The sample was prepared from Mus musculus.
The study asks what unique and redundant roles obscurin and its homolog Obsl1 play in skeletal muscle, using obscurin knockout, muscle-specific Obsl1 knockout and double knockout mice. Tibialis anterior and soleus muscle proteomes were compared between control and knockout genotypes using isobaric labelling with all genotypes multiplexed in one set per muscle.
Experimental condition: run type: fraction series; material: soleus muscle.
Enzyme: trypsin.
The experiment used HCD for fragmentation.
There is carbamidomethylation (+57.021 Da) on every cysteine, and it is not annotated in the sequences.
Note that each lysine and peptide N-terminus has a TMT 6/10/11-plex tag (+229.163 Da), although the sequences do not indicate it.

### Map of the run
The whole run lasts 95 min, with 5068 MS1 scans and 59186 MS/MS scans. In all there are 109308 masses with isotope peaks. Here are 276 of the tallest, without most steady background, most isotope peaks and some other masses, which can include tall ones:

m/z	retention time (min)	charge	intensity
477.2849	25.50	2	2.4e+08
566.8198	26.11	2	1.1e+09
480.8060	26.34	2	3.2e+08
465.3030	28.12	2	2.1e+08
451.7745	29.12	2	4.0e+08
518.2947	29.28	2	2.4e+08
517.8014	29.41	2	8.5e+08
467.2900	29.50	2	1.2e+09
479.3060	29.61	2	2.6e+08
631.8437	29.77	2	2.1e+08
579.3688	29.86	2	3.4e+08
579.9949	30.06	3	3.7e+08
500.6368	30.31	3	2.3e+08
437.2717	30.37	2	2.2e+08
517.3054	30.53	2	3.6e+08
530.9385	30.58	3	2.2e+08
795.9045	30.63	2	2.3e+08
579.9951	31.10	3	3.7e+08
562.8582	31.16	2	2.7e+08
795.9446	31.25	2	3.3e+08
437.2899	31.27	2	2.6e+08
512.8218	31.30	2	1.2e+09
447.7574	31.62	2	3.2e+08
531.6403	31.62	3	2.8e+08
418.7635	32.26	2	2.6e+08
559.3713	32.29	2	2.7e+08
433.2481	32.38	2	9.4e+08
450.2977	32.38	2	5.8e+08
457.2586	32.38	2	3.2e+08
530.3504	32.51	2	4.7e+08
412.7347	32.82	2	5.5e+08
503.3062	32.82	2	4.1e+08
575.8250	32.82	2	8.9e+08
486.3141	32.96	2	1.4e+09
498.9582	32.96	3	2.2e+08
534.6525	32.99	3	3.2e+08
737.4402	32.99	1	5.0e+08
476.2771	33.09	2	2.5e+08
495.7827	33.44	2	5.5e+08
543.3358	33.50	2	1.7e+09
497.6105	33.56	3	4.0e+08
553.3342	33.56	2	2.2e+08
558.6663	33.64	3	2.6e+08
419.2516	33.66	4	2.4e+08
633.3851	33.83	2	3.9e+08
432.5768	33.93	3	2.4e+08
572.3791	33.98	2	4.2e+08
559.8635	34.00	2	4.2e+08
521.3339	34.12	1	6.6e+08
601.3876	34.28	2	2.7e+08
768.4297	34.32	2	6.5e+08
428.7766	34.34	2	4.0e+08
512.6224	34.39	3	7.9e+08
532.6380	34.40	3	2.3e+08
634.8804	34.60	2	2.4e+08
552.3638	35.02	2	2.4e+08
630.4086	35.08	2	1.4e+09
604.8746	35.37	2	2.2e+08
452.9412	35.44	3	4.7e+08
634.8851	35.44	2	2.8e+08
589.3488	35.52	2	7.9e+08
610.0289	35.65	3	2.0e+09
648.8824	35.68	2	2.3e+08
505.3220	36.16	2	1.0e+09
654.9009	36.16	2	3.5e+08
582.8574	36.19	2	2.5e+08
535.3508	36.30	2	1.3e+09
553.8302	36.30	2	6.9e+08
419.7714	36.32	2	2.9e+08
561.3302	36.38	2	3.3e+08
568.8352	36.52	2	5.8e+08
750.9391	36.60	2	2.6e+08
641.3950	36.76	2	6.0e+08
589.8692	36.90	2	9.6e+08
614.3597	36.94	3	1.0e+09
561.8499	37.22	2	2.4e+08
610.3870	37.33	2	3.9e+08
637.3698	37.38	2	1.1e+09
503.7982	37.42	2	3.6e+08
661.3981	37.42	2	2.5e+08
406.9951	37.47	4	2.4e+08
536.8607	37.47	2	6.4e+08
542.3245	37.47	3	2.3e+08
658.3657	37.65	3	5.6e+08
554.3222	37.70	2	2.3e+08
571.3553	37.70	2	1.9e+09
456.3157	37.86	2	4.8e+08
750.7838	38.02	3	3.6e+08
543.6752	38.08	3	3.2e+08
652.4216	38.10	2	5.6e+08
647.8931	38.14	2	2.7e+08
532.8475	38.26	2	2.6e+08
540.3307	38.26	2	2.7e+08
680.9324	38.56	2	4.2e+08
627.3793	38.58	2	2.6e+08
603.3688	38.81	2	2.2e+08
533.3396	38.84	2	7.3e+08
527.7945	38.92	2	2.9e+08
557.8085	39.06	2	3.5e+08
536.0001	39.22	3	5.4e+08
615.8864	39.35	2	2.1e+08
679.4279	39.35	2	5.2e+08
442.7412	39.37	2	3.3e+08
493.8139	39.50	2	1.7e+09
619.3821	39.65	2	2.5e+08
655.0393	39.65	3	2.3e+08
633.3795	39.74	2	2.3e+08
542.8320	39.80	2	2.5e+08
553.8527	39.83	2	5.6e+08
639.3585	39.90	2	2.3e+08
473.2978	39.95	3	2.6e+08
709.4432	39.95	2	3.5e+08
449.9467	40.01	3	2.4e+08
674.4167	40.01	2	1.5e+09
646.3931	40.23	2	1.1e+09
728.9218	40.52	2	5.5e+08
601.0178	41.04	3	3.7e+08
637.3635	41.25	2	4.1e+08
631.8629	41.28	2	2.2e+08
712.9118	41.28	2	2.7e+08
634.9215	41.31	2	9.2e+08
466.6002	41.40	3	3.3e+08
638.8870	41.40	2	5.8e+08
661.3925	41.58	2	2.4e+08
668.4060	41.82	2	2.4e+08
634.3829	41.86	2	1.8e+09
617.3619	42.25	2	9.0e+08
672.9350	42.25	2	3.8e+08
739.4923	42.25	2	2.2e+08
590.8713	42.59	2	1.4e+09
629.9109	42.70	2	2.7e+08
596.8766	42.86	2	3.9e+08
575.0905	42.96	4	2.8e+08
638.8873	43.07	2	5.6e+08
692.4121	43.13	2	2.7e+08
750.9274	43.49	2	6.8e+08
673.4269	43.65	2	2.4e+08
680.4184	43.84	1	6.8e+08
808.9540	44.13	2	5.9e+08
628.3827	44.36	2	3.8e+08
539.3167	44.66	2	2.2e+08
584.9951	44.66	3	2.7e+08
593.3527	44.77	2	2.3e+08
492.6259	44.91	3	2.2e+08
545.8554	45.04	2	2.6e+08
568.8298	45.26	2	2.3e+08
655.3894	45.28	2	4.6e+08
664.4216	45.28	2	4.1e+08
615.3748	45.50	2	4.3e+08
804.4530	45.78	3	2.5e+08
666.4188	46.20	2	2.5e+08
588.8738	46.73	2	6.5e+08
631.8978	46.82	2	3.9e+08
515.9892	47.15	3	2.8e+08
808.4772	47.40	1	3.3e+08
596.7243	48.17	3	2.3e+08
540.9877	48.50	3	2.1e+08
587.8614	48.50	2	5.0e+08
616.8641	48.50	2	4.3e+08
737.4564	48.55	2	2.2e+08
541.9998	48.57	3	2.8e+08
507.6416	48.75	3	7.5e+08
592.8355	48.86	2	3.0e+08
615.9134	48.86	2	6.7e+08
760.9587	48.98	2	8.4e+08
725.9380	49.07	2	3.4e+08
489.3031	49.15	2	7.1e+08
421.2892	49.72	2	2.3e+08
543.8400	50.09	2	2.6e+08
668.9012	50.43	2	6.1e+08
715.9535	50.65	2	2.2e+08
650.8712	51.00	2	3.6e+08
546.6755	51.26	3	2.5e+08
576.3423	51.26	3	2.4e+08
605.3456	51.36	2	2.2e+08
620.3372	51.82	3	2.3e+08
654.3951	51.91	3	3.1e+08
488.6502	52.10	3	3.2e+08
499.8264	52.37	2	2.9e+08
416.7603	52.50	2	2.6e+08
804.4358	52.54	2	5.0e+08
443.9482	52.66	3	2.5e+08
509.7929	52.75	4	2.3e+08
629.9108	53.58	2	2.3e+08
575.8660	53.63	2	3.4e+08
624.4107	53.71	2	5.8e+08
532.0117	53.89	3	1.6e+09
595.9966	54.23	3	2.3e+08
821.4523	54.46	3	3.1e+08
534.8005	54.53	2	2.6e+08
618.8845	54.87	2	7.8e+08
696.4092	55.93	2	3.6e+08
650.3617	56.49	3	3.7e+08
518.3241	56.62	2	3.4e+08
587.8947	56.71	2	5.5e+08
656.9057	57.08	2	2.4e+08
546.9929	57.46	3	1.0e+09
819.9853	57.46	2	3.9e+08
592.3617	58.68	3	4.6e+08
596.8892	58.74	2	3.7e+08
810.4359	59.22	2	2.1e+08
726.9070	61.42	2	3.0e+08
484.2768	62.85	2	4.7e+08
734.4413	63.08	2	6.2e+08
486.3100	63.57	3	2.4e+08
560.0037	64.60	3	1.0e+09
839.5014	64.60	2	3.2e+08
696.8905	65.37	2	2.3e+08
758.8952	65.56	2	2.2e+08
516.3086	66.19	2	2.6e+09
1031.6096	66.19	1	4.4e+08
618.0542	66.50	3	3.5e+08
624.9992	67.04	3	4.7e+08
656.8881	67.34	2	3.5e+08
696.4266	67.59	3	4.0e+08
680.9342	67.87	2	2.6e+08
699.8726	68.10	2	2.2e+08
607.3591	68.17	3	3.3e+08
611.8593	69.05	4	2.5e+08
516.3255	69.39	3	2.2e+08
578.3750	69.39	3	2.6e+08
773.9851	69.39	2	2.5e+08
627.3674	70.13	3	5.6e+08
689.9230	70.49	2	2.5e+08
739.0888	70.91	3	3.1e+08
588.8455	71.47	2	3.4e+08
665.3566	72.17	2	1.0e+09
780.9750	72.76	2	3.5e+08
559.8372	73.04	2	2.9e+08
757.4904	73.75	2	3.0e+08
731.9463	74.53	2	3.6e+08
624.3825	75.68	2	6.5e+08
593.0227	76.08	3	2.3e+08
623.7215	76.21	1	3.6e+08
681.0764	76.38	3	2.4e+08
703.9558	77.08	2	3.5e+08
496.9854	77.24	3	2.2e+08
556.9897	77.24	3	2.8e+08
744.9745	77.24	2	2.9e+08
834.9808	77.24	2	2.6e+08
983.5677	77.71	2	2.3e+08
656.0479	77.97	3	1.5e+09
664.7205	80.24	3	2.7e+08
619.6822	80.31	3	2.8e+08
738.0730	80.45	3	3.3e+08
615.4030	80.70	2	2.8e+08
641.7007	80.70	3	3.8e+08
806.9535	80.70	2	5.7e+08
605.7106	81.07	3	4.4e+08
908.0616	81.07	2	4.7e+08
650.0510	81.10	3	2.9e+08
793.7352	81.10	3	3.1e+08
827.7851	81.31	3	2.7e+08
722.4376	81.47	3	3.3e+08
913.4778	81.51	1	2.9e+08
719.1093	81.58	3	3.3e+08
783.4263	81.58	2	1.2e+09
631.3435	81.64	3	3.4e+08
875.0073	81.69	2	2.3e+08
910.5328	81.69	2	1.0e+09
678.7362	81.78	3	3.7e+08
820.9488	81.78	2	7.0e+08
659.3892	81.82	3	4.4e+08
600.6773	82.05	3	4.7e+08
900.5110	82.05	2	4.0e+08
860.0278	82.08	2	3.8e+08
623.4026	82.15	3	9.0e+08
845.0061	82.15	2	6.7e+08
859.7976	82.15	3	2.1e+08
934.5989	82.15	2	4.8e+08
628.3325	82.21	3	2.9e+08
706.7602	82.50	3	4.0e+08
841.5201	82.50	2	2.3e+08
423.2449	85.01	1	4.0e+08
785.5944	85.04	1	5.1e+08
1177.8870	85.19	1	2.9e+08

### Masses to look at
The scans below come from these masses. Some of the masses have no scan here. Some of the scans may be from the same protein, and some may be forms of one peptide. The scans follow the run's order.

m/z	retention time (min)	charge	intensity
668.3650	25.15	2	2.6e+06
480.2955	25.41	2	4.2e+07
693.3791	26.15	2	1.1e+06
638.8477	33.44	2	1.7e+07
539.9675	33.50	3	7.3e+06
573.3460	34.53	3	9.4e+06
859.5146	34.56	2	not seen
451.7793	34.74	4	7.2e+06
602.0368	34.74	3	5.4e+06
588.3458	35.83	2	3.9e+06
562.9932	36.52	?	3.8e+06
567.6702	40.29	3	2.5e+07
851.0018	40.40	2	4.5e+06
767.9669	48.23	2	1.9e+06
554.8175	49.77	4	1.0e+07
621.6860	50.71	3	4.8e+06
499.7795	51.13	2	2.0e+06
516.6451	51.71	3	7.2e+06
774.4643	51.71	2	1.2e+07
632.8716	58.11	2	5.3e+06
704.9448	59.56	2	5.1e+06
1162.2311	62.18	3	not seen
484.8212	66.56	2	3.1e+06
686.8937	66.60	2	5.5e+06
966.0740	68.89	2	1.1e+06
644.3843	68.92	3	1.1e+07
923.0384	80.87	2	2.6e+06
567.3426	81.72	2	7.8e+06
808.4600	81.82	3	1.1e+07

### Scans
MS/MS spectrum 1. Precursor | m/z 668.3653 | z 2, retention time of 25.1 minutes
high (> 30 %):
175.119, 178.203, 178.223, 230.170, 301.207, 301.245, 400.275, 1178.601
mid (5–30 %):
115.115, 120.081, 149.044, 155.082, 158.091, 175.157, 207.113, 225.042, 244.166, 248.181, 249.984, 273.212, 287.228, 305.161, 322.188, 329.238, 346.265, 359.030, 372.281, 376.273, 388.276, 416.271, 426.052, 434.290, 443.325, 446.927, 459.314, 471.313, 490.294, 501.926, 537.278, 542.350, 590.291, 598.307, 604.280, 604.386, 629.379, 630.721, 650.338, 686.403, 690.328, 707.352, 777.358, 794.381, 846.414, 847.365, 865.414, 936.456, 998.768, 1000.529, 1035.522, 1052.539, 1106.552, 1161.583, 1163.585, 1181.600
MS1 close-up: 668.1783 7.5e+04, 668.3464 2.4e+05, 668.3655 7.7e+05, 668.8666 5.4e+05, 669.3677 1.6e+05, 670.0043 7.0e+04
Ion assignments:
| m/z | ion |
|---|---|
| 230.170 | whole tag |
| 301.207 | b1 |
| 175.119 | y1 |
| 400.275 | b2 |
| 686.403 | b6 |
| 936.456 | y10 |
| 273.212 | a1 |
| 471.313 | b3 |
| 542.350 | b4 |
| 1035.522 | y11 |
| 794.381 | y8 |
| 629.379 | b5 |
| 372.281 | a2 |
| 690.328 | y7-NH3 |
| 865.414 | y9 |
| 707.352 | y7 |
| 305.161 | y2-NH3 |
| 120.081 | imm. F |
| 322.188 | y2 |
| 158.091 | y1-NH3 |
| 777.358 | y8-NH3 |
| 443.325 | a3 |
| 155.082 | internal GP |
Best match: AVAASGPGSSFR - near certain, 99%
From: Pregnancy zone protein (Pzp, Q61838)

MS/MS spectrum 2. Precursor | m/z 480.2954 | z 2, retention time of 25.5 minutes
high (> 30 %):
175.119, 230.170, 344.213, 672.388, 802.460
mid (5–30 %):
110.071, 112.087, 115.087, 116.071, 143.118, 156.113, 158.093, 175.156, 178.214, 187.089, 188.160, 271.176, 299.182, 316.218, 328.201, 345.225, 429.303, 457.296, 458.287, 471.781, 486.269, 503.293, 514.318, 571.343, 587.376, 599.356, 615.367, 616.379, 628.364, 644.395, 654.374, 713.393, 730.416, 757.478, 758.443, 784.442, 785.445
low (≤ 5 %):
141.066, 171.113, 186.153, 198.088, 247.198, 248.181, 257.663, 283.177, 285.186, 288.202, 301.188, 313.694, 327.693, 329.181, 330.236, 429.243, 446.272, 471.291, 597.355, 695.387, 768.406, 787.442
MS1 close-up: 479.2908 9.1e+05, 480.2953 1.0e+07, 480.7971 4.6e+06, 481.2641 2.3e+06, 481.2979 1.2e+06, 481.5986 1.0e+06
Ion assignments:
| m/z | ion |
|---|---|
| 175.119 | y1 |
| 672.388 | b5 |
| 230.170 | whole tag |
| 344.213 | b1 |
| 158.093 | y1-NH3 |
| 514.318 | b3 |
| 615.367 | b4 |
| 616.379 | y6 |
| 328.201 | y3-NH3 |
| 587.376 | a4 |
| 316.218 | a1 |
| 271.176 | y2-NH3 |
| 143.118 | internal GI-CO |
| 112.087 | imm. R-NH3 |
| 654.374 | b5-H2O |
| 345.225 | y3 |
| 644.395 | a5 |
| 471.781 | precursor-NH3 2+ |
| 599.356 | y6-NH3 |
| 171.113 | internal GI |
| 597.355 | b4-H2O |
| 329.181 | internal GITG |
| 429.243 | y4-NH3 |
| 471.291 | precursor-H2O 2+ |
| 446.272 | y4 |
| 288.202 | y2 |
Best match: NGITGIR - long shot, 35%; NIGTGIR - long shot, 35%
From: Leukocyte cell-derived chemotaxin 1 (Cnmd, Q9Z1F6), if the peptide is right

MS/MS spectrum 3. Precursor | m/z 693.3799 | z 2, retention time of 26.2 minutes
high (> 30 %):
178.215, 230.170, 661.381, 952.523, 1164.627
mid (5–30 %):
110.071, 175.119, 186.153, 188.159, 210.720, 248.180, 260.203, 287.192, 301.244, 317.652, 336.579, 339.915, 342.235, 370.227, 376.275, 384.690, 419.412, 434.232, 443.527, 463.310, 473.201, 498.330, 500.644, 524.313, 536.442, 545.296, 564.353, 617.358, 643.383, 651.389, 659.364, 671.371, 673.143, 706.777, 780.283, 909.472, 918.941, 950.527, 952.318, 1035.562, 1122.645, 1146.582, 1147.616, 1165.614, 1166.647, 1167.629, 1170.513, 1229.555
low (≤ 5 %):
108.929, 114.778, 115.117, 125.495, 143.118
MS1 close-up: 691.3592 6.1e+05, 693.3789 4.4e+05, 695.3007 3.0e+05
Ion assignments:
| m/z | ion |
|---|---|
| 661.381 | precursor-CH4SO 2+ |
| 230.170 | whole tag |
| 952.523 | y7 |
| 376.275 | y1 |
| 287.192 | b1 |
| 463.310 | y2 |
| 370.227 | b2-CH4SO |
| 651.389 | y4 |
| 564.353 | y3 |
| 671.371 | b5-CH4SO |
| 1035.562 | y8-CH4SO |
| 434.232 | b2 |
Best match: GM[+15.9949]PGFSTSK - near certain, 99%
From: Isovaleryl-CoA dehydrogenase, mitochondrial (Ivd, Q9JHI5)

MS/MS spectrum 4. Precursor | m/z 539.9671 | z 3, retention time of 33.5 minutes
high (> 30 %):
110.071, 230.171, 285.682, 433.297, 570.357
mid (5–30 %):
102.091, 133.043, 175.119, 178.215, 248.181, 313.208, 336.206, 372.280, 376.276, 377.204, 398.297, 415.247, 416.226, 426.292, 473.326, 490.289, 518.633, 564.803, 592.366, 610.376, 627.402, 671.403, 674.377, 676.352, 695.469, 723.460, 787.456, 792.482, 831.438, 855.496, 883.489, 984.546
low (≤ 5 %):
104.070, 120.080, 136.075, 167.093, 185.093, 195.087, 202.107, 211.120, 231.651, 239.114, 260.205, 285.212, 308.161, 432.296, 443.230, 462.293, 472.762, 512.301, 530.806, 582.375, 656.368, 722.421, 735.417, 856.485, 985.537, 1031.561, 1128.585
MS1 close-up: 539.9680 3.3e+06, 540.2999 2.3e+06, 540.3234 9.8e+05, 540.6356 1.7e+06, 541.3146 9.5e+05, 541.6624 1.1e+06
Ion assignments:
| m/z | ion |
|---|---|
| 433.297 | y2 |
| 110.071 | imm. H |
| 230.171 | whole tag |
| 285.682 | y3 2+ |
| 570.357 | y3 |
| 426.292 | b2-CH4SO |
| 610.376 | b4-CH4SO |
| 490.289 | b2 |
| 376.276 | y1 |
| 133.043 | imm. C(cam) |
| 671.403 | y4 |
| 674.377 | b4 |
| 723.460 | b5-CH4SO |
| 831.438 | y5 |
| 377.204 | b1 |
| 564.803 | y8 2+ |
| 518.633 | precursor-CH4SO 3+ |
| 883.489 | b6-CH4SO |
| 787.456 | b5 |
| 336.206 | y4 2+ |
| 416.226 | y5 2+ |
| 656.368 | b4-H2O |
| 185.093 | internal PS |
| 195.087 | internal HG |
| 1128.585 | y8 |
| 462.293 | a2 |
| 239.114 | internal TH |
| 211.120 | internal TH-CO |
| 167.093 | internal HG-CO |
| 1031.561 | y7 |
| 472.762 | y6 2+ |
Best match: M[+15.9949]IPSLCTHGK - near certain, 99%
From: Fibrillin-1 (Fbn1, Q61554)

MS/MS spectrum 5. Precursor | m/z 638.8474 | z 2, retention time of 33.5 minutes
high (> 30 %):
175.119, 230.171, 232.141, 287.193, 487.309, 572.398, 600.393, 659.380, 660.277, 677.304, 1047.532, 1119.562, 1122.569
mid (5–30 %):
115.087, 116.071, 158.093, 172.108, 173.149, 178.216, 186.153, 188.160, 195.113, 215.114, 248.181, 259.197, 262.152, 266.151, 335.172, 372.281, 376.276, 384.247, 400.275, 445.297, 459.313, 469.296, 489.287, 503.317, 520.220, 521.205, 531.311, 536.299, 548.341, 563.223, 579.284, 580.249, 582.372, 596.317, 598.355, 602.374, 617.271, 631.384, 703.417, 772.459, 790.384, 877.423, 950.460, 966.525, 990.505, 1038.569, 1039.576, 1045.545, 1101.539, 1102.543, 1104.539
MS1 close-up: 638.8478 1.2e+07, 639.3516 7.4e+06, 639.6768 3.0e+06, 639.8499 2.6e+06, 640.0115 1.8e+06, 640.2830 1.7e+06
Ion assignments:
| m/z | ion |
|---|---|
| 230.171 | whole tag |
| 232.141 | y2 |
| 175.119 | y1 |
| 659.380 | b4 |
| 158.093 | y1-NH3 |
| 531.311 | b3 |
| 772.459 | b5 |
| 1045.545 | b8 |
| 215.114 | y2-NH3 |
| 384.247 | b2 |
| 503.317 | a3 |
| 950.460 | y9 |
Best match: PGFQLASDGR - near certain, 99%
From: Fibrillin-1 (Fbn1, Q61554)

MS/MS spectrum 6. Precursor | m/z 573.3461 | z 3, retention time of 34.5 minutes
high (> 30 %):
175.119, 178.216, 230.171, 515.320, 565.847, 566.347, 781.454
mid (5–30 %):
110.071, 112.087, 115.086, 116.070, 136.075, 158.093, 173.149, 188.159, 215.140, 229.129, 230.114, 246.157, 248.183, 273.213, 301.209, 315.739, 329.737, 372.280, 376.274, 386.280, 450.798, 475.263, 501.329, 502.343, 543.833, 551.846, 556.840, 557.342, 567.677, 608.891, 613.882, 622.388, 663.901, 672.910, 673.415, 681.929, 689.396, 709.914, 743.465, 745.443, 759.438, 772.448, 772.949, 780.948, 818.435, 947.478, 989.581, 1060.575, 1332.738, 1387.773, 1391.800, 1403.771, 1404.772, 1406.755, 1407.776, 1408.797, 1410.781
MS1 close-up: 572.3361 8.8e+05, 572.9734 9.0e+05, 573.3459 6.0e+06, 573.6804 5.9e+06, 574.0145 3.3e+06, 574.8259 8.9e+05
Ion assignments:
| m/z | ion |
|---|---|
| 230.171 | whole tag |
| 175.119 | y1 |
| 566.347 | b6 2+ 13C |
| 565.847 | b6 2+ |
| 515.320 | b5 2+ |
| 301.209 | b1 |
| 158.093 | y1-NH3 |
| 818.435 | y7 |
| 689.396 | y6 |
| 450.798 | b4 2+ |
| 663.901 | b8-H2O 2+ |
| 475.263 | y4 |
| 622.388 | b7 2+ |
| 772.949 | b10 2+ 13C |
| 557.342 | b6-NH3 2+ |
| 273.213 | a1 |
| 1060.575 | y9 |
| 229.129 | y2-NH3 |
| 947.478 | y8 |
| 556.840 | b6-H2O 2+ |
| 329.737 | b2 2+ |
| 772.448 | b10 2+ |
| 386.280 | b3 2+ |
| 567.677 | precursor-NH3 3+ |
| 672.910 | b8 2+ |
| 246.157 | y2 |
| 613.882 | b7-NH3 2+ |
| 112.087 | imm. R-NH3 |
Best match: AKLEETITQAR - near certain, 99%
From: Voltage-dependent calcium channel subunit alpha-2/delta-1 (Cacna2d1, O08532)

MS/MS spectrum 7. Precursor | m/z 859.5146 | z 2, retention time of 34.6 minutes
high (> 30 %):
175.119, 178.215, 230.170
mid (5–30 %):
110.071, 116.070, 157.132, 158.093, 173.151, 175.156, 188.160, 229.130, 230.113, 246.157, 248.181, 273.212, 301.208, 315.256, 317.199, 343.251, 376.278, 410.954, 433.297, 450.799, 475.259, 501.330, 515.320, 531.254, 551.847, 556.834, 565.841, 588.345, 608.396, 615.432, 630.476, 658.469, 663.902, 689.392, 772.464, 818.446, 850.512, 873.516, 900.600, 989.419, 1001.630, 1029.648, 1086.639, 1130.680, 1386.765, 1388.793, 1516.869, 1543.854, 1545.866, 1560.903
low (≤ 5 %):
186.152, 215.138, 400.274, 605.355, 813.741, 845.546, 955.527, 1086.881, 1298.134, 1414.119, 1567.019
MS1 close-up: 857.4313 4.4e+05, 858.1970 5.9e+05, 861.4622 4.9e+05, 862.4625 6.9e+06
The same neutral mass as scan 6, in a different charge state and at about the same time. The peaks in common include that scan's b5 2+, b6 2+, b10 2+, y1, y2, y4, y6 and y7.
Ion assignments:
| m/z | ion |
|---|---|
| 230.170 | whole tag |
| 175.119 | y1 |
| 565.841 | b6 2+ |
| 301.208 | b1 |
| 515.320 | b5 2+ |
| 273.212 | a1 |
| 818.446 | y7 |
| 663.902 | b8-H2O 2+ |
| 689.392 | y6 |
| 1029.648 | b5 |
| 658.469 | b2 |
| 1130.680 | b6 |
| 158.093 | y1-NH3 |
| 900.600 | b4 |
| 246.157 | y2 |
| 556.834 | b6-H2O 2+ |
| 588.345 | y5 |
| 630.476 | a2 |
| 229.130 | y2-NH3 |
| 772.464 | b10 2+ |
| 475.259 | y4 |
| 850.512 | precursor-H2O 2+ |
Best match: AKLEETITQAR - near certain, 99%
From: Voltage-dependent calcium channel subunit alpha-2/delta-1 (Cacna2d1, O08532)

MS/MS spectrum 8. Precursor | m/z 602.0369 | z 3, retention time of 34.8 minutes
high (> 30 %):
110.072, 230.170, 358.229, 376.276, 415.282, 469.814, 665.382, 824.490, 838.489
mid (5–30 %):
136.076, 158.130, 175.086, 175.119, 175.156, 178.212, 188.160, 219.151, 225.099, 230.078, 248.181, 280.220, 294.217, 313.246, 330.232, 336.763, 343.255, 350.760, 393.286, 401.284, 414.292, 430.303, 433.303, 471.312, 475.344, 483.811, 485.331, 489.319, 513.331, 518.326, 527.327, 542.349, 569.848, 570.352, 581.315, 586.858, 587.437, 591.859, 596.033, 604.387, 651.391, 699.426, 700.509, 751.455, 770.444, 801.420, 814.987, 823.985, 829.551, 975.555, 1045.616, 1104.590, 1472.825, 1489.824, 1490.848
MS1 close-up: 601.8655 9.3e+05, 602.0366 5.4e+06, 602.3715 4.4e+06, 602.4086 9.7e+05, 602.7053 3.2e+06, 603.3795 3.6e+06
Ion assignments:
| m/z | ion |
|---|---|
| 230.170 | whole tag |
| 415.282 | b3 2+ |
| 376.276 | y1 |
| 838.489 | y5 |
| 665.382 | b7 2+ |
| 110.072 | imm. H |
| 475.344 | y2 |
| 527.327 | b5 2+ |
| 483.811 | b4 2+ |
| 604.387 | y3 |
| 751.455 | y4 |
| 829.551 | b3 |
| 294.217 | b1 2+ |
| 518.326 | b5-H2O 2+ |
| 975.555 | y6 |
| 596.033 | precursor-H2O 3+ |
| 700.509 | b2 |
| 350.760 | b2 2+ |
| 1104.590 | y7 |
| 591.859 | b6-H2O 2+ |
Best match: KIEHSFEVK - near certain, 99%
From: Pregnancy zone protein (Pzp, Q61838)

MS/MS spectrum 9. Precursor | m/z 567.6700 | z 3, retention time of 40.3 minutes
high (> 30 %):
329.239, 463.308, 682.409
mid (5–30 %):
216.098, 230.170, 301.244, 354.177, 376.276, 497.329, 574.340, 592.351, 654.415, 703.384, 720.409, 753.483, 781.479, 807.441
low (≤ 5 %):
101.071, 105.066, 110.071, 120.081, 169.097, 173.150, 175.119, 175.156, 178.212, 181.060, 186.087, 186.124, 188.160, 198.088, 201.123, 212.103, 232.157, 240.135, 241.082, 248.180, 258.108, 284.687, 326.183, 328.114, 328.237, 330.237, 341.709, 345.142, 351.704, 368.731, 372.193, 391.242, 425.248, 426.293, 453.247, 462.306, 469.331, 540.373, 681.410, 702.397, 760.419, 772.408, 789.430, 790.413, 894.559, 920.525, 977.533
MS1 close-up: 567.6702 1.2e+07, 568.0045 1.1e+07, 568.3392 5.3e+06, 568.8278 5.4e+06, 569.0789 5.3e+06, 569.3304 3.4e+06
Ion assignments:
| m/z | ion |
|---|---|
| 682.409 | b5 |
| 463.308 | y2 |
| 329.239 | b1 |
| 807.441 | y5 |
| 592.351 | y3 |
| 230.170 | whole tag |
| 497.329 | b3 |
| 781.479 | b6 |
| 376.276 | y1 |
| 301.244 | a1 |
| 720.409 | y4 |
| 703.384 | y4-NH3 |
| 753.483 | a6 |
| 654.415 | a5 |
| 354.177 | internal PAAN |
| 216.098 | internal SQ |
| 574.340 | y3-H2O |
| 920.525 | y6 |
| 351.704 | y4-H2O 2+ |
| 186.087 | internal AN |
| 894.559 | b7 |
| 240.135 | internal PAA |
| 790.413 | y5-NH3 |
| 453.247 | internal PAANV |
| 789.430 | y5-H2O |
| 169.097 | internal PA |
| 702.397 | y4-H2O |
| 201.123 | internal LS |
| 469.331 | a3 |
| 345.142 | internal SQE |
| 232.157 | y2 2+ |
| 101.071 | imm. Q |
| 198.088 | internal SQ-H2O |
| 258.108 | internal QE |
| 426.293 | b2 |
Best match: VPAANVLSQESK - near certain, 99%
From: Isovaleryl-CoA dehydrogenase, mitochondrial (Ivd, Q9JHI5)

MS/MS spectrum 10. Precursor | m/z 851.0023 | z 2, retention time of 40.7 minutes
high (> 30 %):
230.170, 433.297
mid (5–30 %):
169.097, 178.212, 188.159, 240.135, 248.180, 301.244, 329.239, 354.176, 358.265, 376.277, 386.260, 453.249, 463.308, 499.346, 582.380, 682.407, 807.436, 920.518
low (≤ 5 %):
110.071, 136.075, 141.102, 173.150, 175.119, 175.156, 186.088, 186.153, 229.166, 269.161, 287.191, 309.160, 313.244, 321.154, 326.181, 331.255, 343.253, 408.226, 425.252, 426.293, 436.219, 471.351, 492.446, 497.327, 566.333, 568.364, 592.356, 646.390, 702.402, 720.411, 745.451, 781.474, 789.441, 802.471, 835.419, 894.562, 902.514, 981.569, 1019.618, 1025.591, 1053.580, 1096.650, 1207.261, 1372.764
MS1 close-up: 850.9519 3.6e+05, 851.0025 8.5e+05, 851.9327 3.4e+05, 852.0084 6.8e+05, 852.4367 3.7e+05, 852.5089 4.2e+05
Same neutral mass as scan 9, in a different charge state and at about the same time. Recurring here: scan 9's b6, b7, y1, y2, y3, y4, y5 and y6.
Ion assignments:
| m/z | ion |
|---|---|
| 230.170 | whole tag |
| 301.244 | a1 |
| 329.239 | b1 |
| 376.277 | y1 |
| 354.176 | internal PAAN |
| 807.436 | y5 |
| 463.308 | y2 |
| 358.265 | y1-H2O |
| 453.249 | internal PAANV |
| 920.518 | y6 |
| 682.407 | b5 |
| 240.135 | internal PAA |
| 592.356 | y3 |
| 1372.764 | y11 |
| 781.474 | b6 |
| 720.411 | y4 |
| 426.293 | b2 |
| 702.402 | y4-H2O |
| 894.562 | b7 |
| 497.327 | b3 |
| 568.364 | b4 |
| 566.333 | internal PAANVL |
| 789.441 | y5-H2O |
| 902.514 | y6-H2O |
Best match: VPAANVLSQESK - near certain, 99%
From: Isovaleryl-CoA dehydrogenase, mitochondrial (Ivd, Q9JHI5)

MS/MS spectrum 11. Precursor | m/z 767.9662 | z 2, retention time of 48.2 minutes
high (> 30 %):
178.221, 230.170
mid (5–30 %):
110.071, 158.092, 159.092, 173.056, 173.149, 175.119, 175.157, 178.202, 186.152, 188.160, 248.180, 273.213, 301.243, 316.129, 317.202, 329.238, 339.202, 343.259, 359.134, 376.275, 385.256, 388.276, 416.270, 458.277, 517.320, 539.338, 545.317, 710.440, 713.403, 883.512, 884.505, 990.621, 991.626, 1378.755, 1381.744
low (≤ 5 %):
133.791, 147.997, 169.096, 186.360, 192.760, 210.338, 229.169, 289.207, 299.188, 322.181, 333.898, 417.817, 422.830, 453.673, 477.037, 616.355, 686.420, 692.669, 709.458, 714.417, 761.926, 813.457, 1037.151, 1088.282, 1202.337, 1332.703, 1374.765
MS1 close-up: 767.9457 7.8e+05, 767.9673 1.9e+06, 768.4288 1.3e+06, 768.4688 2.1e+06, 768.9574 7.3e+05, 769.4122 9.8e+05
Ion assignments:
| m/z | ion |
|---|---|
| 230.170 | whole tag |
| 545.317 | b3 |
| 317.202 | b1 |
| 376.275 | y1 |
| 539.338 | y2 |
| 416.270 | b2 |
| 388.276 | a2 |
| 517.320 | a3 |
| 883.512 | b7 |
| 339.202 | internal PALG |
| 990.621 | y7 |
| 713.403 | b5 |
| 289.207 | a1 |
Best match: SVEPALGIYK - near certain, 99%
From: Pregnancy zone protein (Pzp, Q61838)

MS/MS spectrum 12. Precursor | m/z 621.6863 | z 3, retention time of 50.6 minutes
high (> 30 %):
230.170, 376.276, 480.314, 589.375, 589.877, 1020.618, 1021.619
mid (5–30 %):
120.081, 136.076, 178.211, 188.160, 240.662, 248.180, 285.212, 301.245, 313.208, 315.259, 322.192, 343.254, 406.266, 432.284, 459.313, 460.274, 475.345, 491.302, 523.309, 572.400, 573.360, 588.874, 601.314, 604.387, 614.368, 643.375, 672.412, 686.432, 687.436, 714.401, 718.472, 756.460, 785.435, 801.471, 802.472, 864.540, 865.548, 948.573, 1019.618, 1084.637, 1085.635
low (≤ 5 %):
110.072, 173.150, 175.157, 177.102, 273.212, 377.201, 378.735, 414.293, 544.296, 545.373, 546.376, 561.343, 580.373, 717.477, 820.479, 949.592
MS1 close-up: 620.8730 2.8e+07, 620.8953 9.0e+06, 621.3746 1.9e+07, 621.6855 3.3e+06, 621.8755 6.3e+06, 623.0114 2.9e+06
Ion assignments:
| m/z | ion |
|---|---|
| 230.170 | whole tag |
| 376.276 | y1 |
| 480.314 | b2 |
| 136.076 | imm. Y |
| 643.375 | b3 |
| 343.254 | b1 |
| 459.313 | y2-CH4SO |
| 322.192 | b3 2+ |
| 315.259 | a1 |
| 756.460 | b4 |
| 523.309 | y2 |
| 572.400 | y3-CH4SO |
| 240.662 | b2 2+ |
| 110.072 | imm. H |
| 378.735 | b4 2+ |
Best match: IHYLLNEDIM[+15.9949]K - near certain, 99%
From: Pregnancy zone protein (Pzp, Q61838)

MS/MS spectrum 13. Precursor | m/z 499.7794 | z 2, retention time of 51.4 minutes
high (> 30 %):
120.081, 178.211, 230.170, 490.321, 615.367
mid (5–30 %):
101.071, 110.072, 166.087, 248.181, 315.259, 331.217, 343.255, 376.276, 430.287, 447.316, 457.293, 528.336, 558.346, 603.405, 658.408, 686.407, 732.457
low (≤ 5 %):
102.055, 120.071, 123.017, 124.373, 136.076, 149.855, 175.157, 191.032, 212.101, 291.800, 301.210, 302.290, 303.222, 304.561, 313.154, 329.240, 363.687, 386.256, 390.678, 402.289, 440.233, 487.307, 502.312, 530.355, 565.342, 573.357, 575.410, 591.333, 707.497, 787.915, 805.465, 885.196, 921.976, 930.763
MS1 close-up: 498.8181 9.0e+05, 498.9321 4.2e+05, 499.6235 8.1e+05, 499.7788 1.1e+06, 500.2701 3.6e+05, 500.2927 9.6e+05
Ion assignments:
| m/z | ion |
|---|---|
| 120.081 | imm. F |
| 230.170 | whole tag |
| 615.367 | b4 |
| 686.407 | b5 |
| 658.408 | a5 |
| 558.346 | b3 |
| 166.087 | y1 |
| 430.287 | b2 |
| 331.217 | b1 |
| 101.071 | imm. Q |
| 530.355 | a3 |
| 303.222 | a1 |
| 402.289 | a2 |
| 313.154 | y2 |
Best match: TVQGAFF - near certain, 98%
From: Pregnancy zone protein (Pzp, Q61838)

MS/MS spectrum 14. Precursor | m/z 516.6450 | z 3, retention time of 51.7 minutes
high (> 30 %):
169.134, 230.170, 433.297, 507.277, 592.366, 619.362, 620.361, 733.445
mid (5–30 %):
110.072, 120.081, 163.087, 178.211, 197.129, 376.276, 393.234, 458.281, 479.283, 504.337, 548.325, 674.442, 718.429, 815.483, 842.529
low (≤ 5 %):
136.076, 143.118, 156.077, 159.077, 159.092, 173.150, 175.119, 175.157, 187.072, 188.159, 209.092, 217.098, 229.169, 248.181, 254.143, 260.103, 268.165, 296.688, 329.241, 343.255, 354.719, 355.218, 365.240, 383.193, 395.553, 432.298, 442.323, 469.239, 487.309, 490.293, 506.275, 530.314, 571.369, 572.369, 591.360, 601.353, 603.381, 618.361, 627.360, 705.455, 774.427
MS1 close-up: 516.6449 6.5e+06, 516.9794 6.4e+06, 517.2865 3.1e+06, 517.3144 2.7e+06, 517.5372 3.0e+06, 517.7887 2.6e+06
Ion assignments:
| m/z | ion |
|---|---|
| 507.277 | b2 |
| 620.361 | b3 |
| 433.297 | y2 |
| 619.362 | y4 |
| 592.366 | a3 |
| 733.445 | b4 |
| 230.170 | whole tag |
| 169.134 | internal PV-CO |
| 548.325 | y3 |
| 376.276 | y1 |
| 815.483 | y6 |
| 393.234 | b1 |
| 197.129 | internal PV |
| 718.429 | y5 |
| 479.283 | a2 |
| 705.455 | a4 |
| 365.240 | a1 |
| 268.165 | internal PVA |
| 136.076 | imm. Y |
| 530.314 | y3-H2O |
| 601.353 | y4-H2O |
| 383.193 | internal PVAD |
| 159.077 | internal AD-CO |
| 187.072 | internal AD |
Best match: YNILPVADGK - near certain, 99%
From: Pregnancy zone protein (Pzp, Q61838)

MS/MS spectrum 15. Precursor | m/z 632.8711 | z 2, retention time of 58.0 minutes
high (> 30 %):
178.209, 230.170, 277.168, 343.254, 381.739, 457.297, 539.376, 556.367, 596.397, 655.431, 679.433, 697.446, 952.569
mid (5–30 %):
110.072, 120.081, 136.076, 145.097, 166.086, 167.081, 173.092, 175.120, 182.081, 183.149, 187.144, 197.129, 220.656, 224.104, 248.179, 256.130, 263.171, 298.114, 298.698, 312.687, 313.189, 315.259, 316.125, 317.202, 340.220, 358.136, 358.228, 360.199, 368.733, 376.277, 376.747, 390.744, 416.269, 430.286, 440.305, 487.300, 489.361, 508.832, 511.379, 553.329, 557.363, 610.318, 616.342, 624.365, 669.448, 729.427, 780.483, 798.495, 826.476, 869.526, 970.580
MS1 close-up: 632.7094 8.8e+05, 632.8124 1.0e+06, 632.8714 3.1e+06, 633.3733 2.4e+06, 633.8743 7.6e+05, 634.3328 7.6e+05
Ion assignments:
| m/z | ion |
|---|---|
| 343.254 | b1 |
| 230.170 | whole tag |
| 596.397 | b4 |
| 539.376 | b3 |
| 697.446 | b5 |
| 952.569 | b8-H2O |
| 679.433 | b5-H2O |
| 315.259 | a1 |
| 798.495 | b6 |
| 780.483 | b6-H2O |
| 869.526 | b7 |
| 136.076 | imm. Y |
| 669.448 | a5 |
| 182.081 | y1 |
| 624.365 | precursor-NH3 2+ |
| 511.379 | a3 |
| 970.580 | b8 |
| 440.305 | b2 |
Best match: LPVGTTATLY - near certain, 99%
From: Very-long-chain enoyl-CoA reductase (Tecr, Q9CY27)

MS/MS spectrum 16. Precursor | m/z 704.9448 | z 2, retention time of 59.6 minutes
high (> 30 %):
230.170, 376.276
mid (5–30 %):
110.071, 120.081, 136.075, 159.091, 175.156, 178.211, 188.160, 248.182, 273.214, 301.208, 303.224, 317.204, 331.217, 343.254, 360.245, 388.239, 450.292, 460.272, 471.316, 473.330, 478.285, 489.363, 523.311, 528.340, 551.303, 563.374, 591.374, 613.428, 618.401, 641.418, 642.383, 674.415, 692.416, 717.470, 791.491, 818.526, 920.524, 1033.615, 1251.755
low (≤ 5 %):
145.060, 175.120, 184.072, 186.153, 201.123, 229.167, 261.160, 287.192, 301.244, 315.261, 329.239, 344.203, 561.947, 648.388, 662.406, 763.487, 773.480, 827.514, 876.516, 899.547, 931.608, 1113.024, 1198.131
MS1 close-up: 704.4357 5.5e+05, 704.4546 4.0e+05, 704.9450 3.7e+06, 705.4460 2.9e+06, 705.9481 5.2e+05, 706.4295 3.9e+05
Ion assignments:
| m/z | ion |
|---|---|
| 230.170 | whole tag |
| 376.276 | y1 |
| 478.285 | b2 |
| 331.217 | b1 |
| 692.416 | b4 |
| 489.363 | y2 |
| 591.374 | b3 |
| 920.524 | b6 |
| 618.401 | y3 |
| 818.526 | y5 |
| 791.491 | b5 |
| 450.292 | a2 |
| 303.224 | a1 |
| 717.470 | y4 |
| 120.081 | imm. F |
| 563.374 | a3 |
| 674.415 | b4-H2O |
| 460.272 | b2-H2O |
| 1033.615 | b7 |
| 931.608 | y6 |
| 763.487 | a5 |
| 773.480 | b5-H2O |
Best match: TFITVEIK - near certain, 99%
From: Pregnancy zone protein (Pzp, Q61838)

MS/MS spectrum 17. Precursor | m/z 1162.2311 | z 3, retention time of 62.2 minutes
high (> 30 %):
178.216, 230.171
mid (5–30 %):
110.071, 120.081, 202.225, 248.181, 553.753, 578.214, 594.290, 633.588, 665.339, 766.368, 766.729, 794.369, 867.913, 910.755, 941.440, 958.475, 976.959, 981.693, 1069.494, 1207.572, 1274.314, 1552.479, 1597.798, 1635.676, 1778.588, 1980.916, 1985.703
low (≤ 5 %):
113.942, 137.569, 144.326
Ion assignments:
| m/z | ion |
|---|---|
| 230.171 | whole tag |
| 110.071 | imm. H |
| 794.369 | b4 |
| 1069.494 | b6 |
| 941.440 | b5 |
| 665.339 | b3 |
| 120.081 | imm. F |
| 976.959 | b15 2+ |
Best match: FCQEFQHYPAMGGVAPQALAVAASGP[+15.9949]GSSFR isolated at M+1 - toss-up, 60%
From: Pregnancy zone protein (Pzp, Q61838), if the peptide is right

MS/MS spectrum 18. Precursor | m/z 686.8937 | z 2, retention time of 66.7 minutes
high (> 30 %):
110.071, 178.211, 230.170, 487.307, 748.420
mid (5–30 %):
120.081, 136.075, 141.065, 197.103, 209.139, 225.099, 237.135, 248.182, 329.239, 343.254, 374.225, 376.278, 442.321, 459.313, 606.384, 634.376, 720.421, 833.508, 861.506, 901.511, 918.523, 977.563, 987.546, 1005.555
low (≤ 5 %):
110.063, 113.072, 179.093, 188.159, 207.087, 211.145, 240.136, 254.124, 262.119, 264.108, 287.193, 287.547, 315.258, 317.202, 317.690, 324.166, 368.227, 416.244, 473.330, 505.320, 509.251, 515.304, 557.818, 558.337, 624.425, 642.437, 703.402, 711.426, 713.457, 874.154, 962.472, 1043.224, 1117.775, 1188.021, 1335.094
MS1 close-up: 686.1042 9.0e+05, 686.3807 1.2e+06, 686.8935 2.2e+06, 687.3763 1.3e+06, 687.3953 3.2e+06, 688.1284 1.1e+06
Ion assignments:
| m/z | ion |
|---|---|
| 110.071 | imm. H |
| 748.420 | b5 |
| 230.170 | whole tag |
| 487.307 | b3 |
| 634.376 | b4 |
| 918.523 | b7 |
| 1005.555 | b8 |
| 977.563 | a8 |
| 861.506 | b6 |
| 987.546 | b8-H2O |
| 374.225 | b2 |
| 120.081 | imm. F |
| 459.313 | a3 |
| 237.135 | internal HV |
| 209.139 | internal HV-CO |
| 197.103 | internal SH-CO |
| 720.421 | a5 |
| 606.384 | a4 |
| 833.508 | a6 |
| 225.099 | internal SH |
| 287.193 | b1 |
| 368.227 | y3 |
| 324.166 | internal SHV |
| 262.119 | internal FN |
| 207.087 | internal SH-H2O |
Best match: GSIFNLGSHVL - near certain, 99%
From: Pregnancy zone protein (Pzp, Q61838)

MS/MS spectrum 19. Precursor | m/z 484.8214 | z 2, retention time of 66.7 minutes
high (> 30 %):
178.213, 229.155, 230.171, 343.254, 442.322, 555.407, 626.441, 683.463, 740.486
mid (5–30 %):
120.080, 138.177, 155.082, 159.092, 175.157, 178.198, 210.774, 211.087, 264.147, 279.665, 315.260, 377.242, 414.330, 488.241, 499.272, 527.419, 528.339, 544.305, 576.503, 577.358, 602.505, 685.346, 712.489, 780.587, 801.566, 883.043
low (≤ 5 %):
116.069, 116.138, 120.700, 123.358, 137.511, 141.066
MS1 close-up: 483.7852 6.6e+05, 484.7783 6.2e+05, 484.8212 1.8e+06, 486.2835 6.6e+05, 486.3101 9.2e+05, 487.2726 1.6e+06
Ion assignments:
| m/z | ion |
|---|---|
| 229.155 | y2 |
| 442.322 | b2 |
| 555.407 | b3 |
| 343.254 | b1 |
| 230.171 | whole tag |
| 740.486 | b6 |
| 683.463 | b5 |
| 626.441 | b4 |
| 315.260 | a1 |
| 712.489 | a6 |
| 155.082 | internal GP |
| 414.330 | a2 |
Best match: LVLAGGPL - near certain, 98%
From: Isovaleryl-CoA dehydrogenase, mitochondrial (Ivd, Q9JHI5)

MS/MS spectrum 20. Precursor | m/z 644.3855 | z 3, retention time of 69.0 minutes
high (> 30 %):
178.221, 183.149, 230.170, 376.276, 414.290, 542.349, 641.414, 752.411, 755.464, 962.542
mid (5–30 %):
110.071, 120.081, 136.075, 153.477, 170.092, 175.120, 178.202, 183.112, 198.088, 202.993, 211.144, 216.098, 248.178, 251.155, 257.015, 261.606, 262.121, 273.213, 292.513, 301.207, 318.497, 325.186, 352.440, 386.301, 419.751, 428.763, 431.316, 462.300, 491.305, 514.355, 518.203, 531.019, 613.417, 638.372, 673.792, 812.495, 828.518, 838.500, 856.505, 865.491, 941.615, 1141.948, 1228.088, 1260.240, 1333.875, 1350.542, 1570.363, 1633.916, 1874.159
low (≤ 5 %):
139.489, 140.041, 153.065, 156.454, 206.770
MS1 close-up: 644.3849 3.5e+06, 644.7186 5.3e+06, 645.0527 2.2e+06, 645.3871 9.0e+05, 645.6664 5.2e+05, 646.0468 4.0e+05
Ion assignments:
| m/z | ion |
|---|---|
| 542.349 | b3 |
| 376.276 | y1 |
| 230.170 | whole tag |
| 641.414 | b4 |
| 755.464 | b5 |
| 752.411 | y4 |
| 962.542 | y6 |
| 414.290 | b2 |
| 183.149 | internal LP-CO |
| 838.500 | b6-H2O |
| 856.505 | b6 |
| 491.305 | y2 |
| 301.207 | b1 |
| 828.518 | a6 |
| 638.372 | y3 |
| 211.144 | internal LP |
| 865.491 | y5 |
| 120.081 | imm. F |
| 514.355 | a3 |
| 325.186 | internal PLN |
| 198.088 | internal NT-H2O |
| 216.098 | internal NT |
| 273.213 | a1 |
| 386.301 | a2 |
Best match: ALQVNTLPLNFDK - near certain, 99%
From: Pregnancy zone protein (Pzp, Q61838)

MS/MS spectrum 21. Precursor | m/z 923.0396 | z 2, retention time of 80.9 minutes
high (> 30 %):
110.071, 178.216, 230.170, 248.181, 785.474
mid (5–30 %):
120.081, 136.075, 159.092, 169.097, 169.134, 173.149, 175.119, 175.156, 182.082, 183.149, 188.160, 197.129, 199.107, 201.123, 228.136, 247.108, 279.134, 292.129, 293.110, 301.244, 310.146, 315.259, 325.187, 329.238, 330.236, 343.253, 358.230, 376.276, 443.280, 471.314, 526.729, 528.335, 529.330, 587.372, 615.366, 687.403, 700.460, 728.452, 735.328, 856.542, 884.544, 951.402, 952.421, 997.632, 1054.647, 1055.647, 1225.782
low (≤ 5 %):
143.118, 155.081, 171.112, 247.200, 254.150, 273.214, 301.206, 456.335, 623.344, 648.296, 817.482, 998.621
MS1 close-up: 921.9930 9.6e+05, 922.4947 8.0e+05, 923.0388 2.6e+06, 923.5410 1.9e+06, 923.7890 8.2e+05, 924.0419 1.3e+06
Ion assignments:
| m/z | ion |
|---|---|
| 230.170 | whole tag |
| 785.474 | b6 |
| 292.129 | y2-H2O |
| 884.544 | b7 |
| 358.230 | b1 |
| 615.366 | b4 |
| 528.335 | b3 |
| 325.187 | internal PVQ |
| 471.314 | b2 |
| 136.075 | imm. Y |
| 330.236 | a1 |
| 728.452 | b5 |
| 182.082 | y1 |
| 1054.647 | b9 |
| 856.542 | a7 |
| 700.460 | a5 |
| 587.372 | a4 |
| 997.632 | b8 |
Best match: QLGSLGVLGITAPVQY - near certain, 99%
From: Isovaleryl-CoA dehydrogenase, mitochondrial (Ivd, Q9JHI5)

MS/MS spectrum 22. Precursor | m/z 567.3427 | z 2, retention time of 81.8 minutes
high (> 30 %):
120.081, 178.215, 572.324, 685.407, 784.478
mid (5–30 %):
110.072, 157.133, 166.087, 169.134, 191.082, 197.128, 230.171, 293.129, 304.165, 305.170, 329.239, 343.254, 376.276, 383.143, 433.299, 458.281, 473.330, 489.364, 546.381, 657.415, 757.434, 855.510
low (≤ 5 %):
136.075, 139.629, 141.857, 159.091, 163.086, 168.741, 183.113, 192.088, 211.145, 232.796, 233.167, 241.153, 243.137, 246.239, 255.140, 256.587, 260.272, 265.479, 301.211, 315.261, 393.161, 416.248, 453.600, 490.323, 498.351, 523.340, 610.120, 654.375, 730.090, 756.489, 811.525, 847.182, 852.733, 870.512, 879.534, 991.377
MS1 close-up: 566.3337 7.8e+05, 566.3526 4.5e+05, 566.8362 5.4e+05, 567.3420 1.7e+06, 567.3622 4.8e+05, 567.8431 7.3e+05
Ion assignments:
| m/z | ion |
|---|---|
| 685.407 | b4 |
| 572.324 | b3 |
| 784.478 | b5 |
| 120.081 | imm. F |
| 230.171 | whole tag |
| 657.415 | a4 |
| 855.510 | b6 |
| 458.281 | b2 |
| 166.087 | y1 |
| 343.254 | b1 |
| 315.261 | a1 |
Best match: LDNLVAIF - near certain, 99%
From: Transketolase (Tkt, P40142) (or a close relative)

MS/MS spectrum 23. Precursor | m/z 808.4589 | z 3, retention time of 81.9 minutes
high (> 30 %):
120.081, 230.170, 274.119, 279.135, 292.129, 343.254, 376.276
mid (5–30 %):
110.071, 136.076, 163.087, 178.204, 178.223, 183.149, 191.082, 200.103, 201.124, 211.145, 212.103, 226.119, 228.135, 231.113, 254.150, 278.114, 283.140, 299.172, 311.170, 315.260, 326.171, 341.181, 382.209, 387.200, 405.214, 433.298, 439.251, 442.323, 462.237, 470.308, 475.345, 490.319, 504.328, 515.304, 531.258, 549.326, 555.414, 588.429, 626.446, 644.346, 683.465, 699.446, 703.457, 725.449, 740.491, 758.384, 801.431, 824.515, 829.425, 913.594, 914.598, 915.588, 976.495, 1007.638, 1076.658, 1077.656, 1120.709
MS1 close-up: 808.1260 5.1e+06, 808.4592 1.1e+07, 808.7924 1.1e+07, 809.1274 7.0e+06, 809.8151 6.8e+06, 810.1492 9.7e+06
Relative to scan 19, the neutral mass is about 1454.73 Da heavier. Shared peaks include that scan's b1, b2, b3, b4, b5 and b6.
Ion assignments:
| m/z | ion |
|---|---|
| 230.170 | whole tag |
| 279.135 | y2 |
| 343.254 | b1 |
| 740.491 | b6 |
| 136.076 | imm. Y |
| 315.260 | a1 |
| 1007.638 | b9 |
| 442.323 | b2 |
| 555.414 | b3 |
| 110.071 | imm. H |
| 683.465 | b5 |
| 626.446 | b4 |
Best match: LVLAGGPLGIM[+15.9949]QAVLDHTIPY - likely, 80%
From: Isovaleryl-CoA dehydrogenase, mitochondrial (Ivd, Q9JHI5), if the peptide is right

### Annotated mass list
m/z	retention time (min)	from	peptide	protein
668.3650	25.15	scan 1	AVAASGPGSSFR	Pzp
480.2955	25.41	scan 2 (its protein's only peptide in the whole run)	NGITGIR (only a guess)	Cnmd, if the peptide is right (rests on one peptide)
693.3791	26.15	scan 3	GM[+15.9949]PGFSTSK	Ivd
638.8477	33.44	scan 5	PGFQLASDGR	Fbn1
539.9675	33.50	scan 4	M[+15.9949]IPSLCTHGK	Fbn1
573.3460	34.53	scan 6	AKLEETITQAR	Cacna2d1
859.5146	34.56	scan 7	AKLEETITQAR	Cacna2d1
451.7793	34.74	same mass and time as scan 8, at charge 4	KIEHSFEVK	Pzp
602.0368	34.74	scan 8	KIEHSFEVK	Pzp
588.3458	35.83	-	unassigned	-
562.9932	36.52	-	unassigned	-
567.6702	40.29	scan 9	VPAANVLSQESK	Ivd
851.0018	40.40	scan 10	VPAANVLSQESK	Ivd
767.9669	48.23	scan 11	SVEPALGIYK	Pzp
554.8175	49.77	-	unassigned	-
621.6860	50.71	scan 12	IHYLLNEDIM[+15.9949]K	Pzp
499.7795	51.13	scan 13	TVQGAFF	Pzp
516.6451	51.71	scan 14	YNILPVADGK	Pzp
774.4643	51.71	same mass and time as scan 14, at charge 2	YNILPVADGK	Pzp
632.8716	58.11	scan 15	LPVGTTATLY	Tecr
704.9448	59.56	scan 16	TFITVEIK	Pzp
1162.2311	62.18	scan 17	FCQEFQHYPAMGGVAPQALAVAASGP[+15.9949]GSSFR isolated at M+1 (uncertain)	Pzp, if the peptide is right
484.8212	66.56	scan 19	LVLAGGPL	Ivd
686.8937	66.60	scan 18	GSIFNLGSHVL	Pzp
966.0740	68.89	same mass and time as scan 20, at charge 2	ALQVNTLPLNFDK	Pzp
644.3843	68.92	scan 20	ALQVNTLPLNFDK	Pzp
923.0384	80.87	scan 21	QLGSLGVLGITAPVQY	Ivd
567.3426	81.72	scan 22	LDNLVAIF	Tkt (or a close relative)
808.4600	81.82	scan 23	LVLAGGPLGIM[+15.9949]QAVLDHTIPY (uncertain)	Ivd, if the peptide is right

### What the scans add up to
- Scans 1, 8, 11, 12, 13, 14, 16, 18 and 20: 9 peptides of Pregnancy zone protein (Pzp, Q61838). These scans cover residues 99-106, 193-202, 212-220, 477-487, 502-512, 625-631, 707-718, 1348-1357 and 1361-1373 of its 1495 residues. Scan 17 may belong here too.
- Scans 3, 9, 10, 19 and 21: 4 peptides of Isovaleryl-CoA dehydrogenase, mitochondrial (Ivd, Q9JHI5). These scans cover residues 84-99, 231-239, 261-272 and 286-293 of its 424 residues. Scan 23 may belong here too.
- Scans 4 and 5: 2 peptides of Fibrillin-1 (Fbn1, Q61554). These scans cover residues 602-611 and 1036-1045 of its 2873 residues.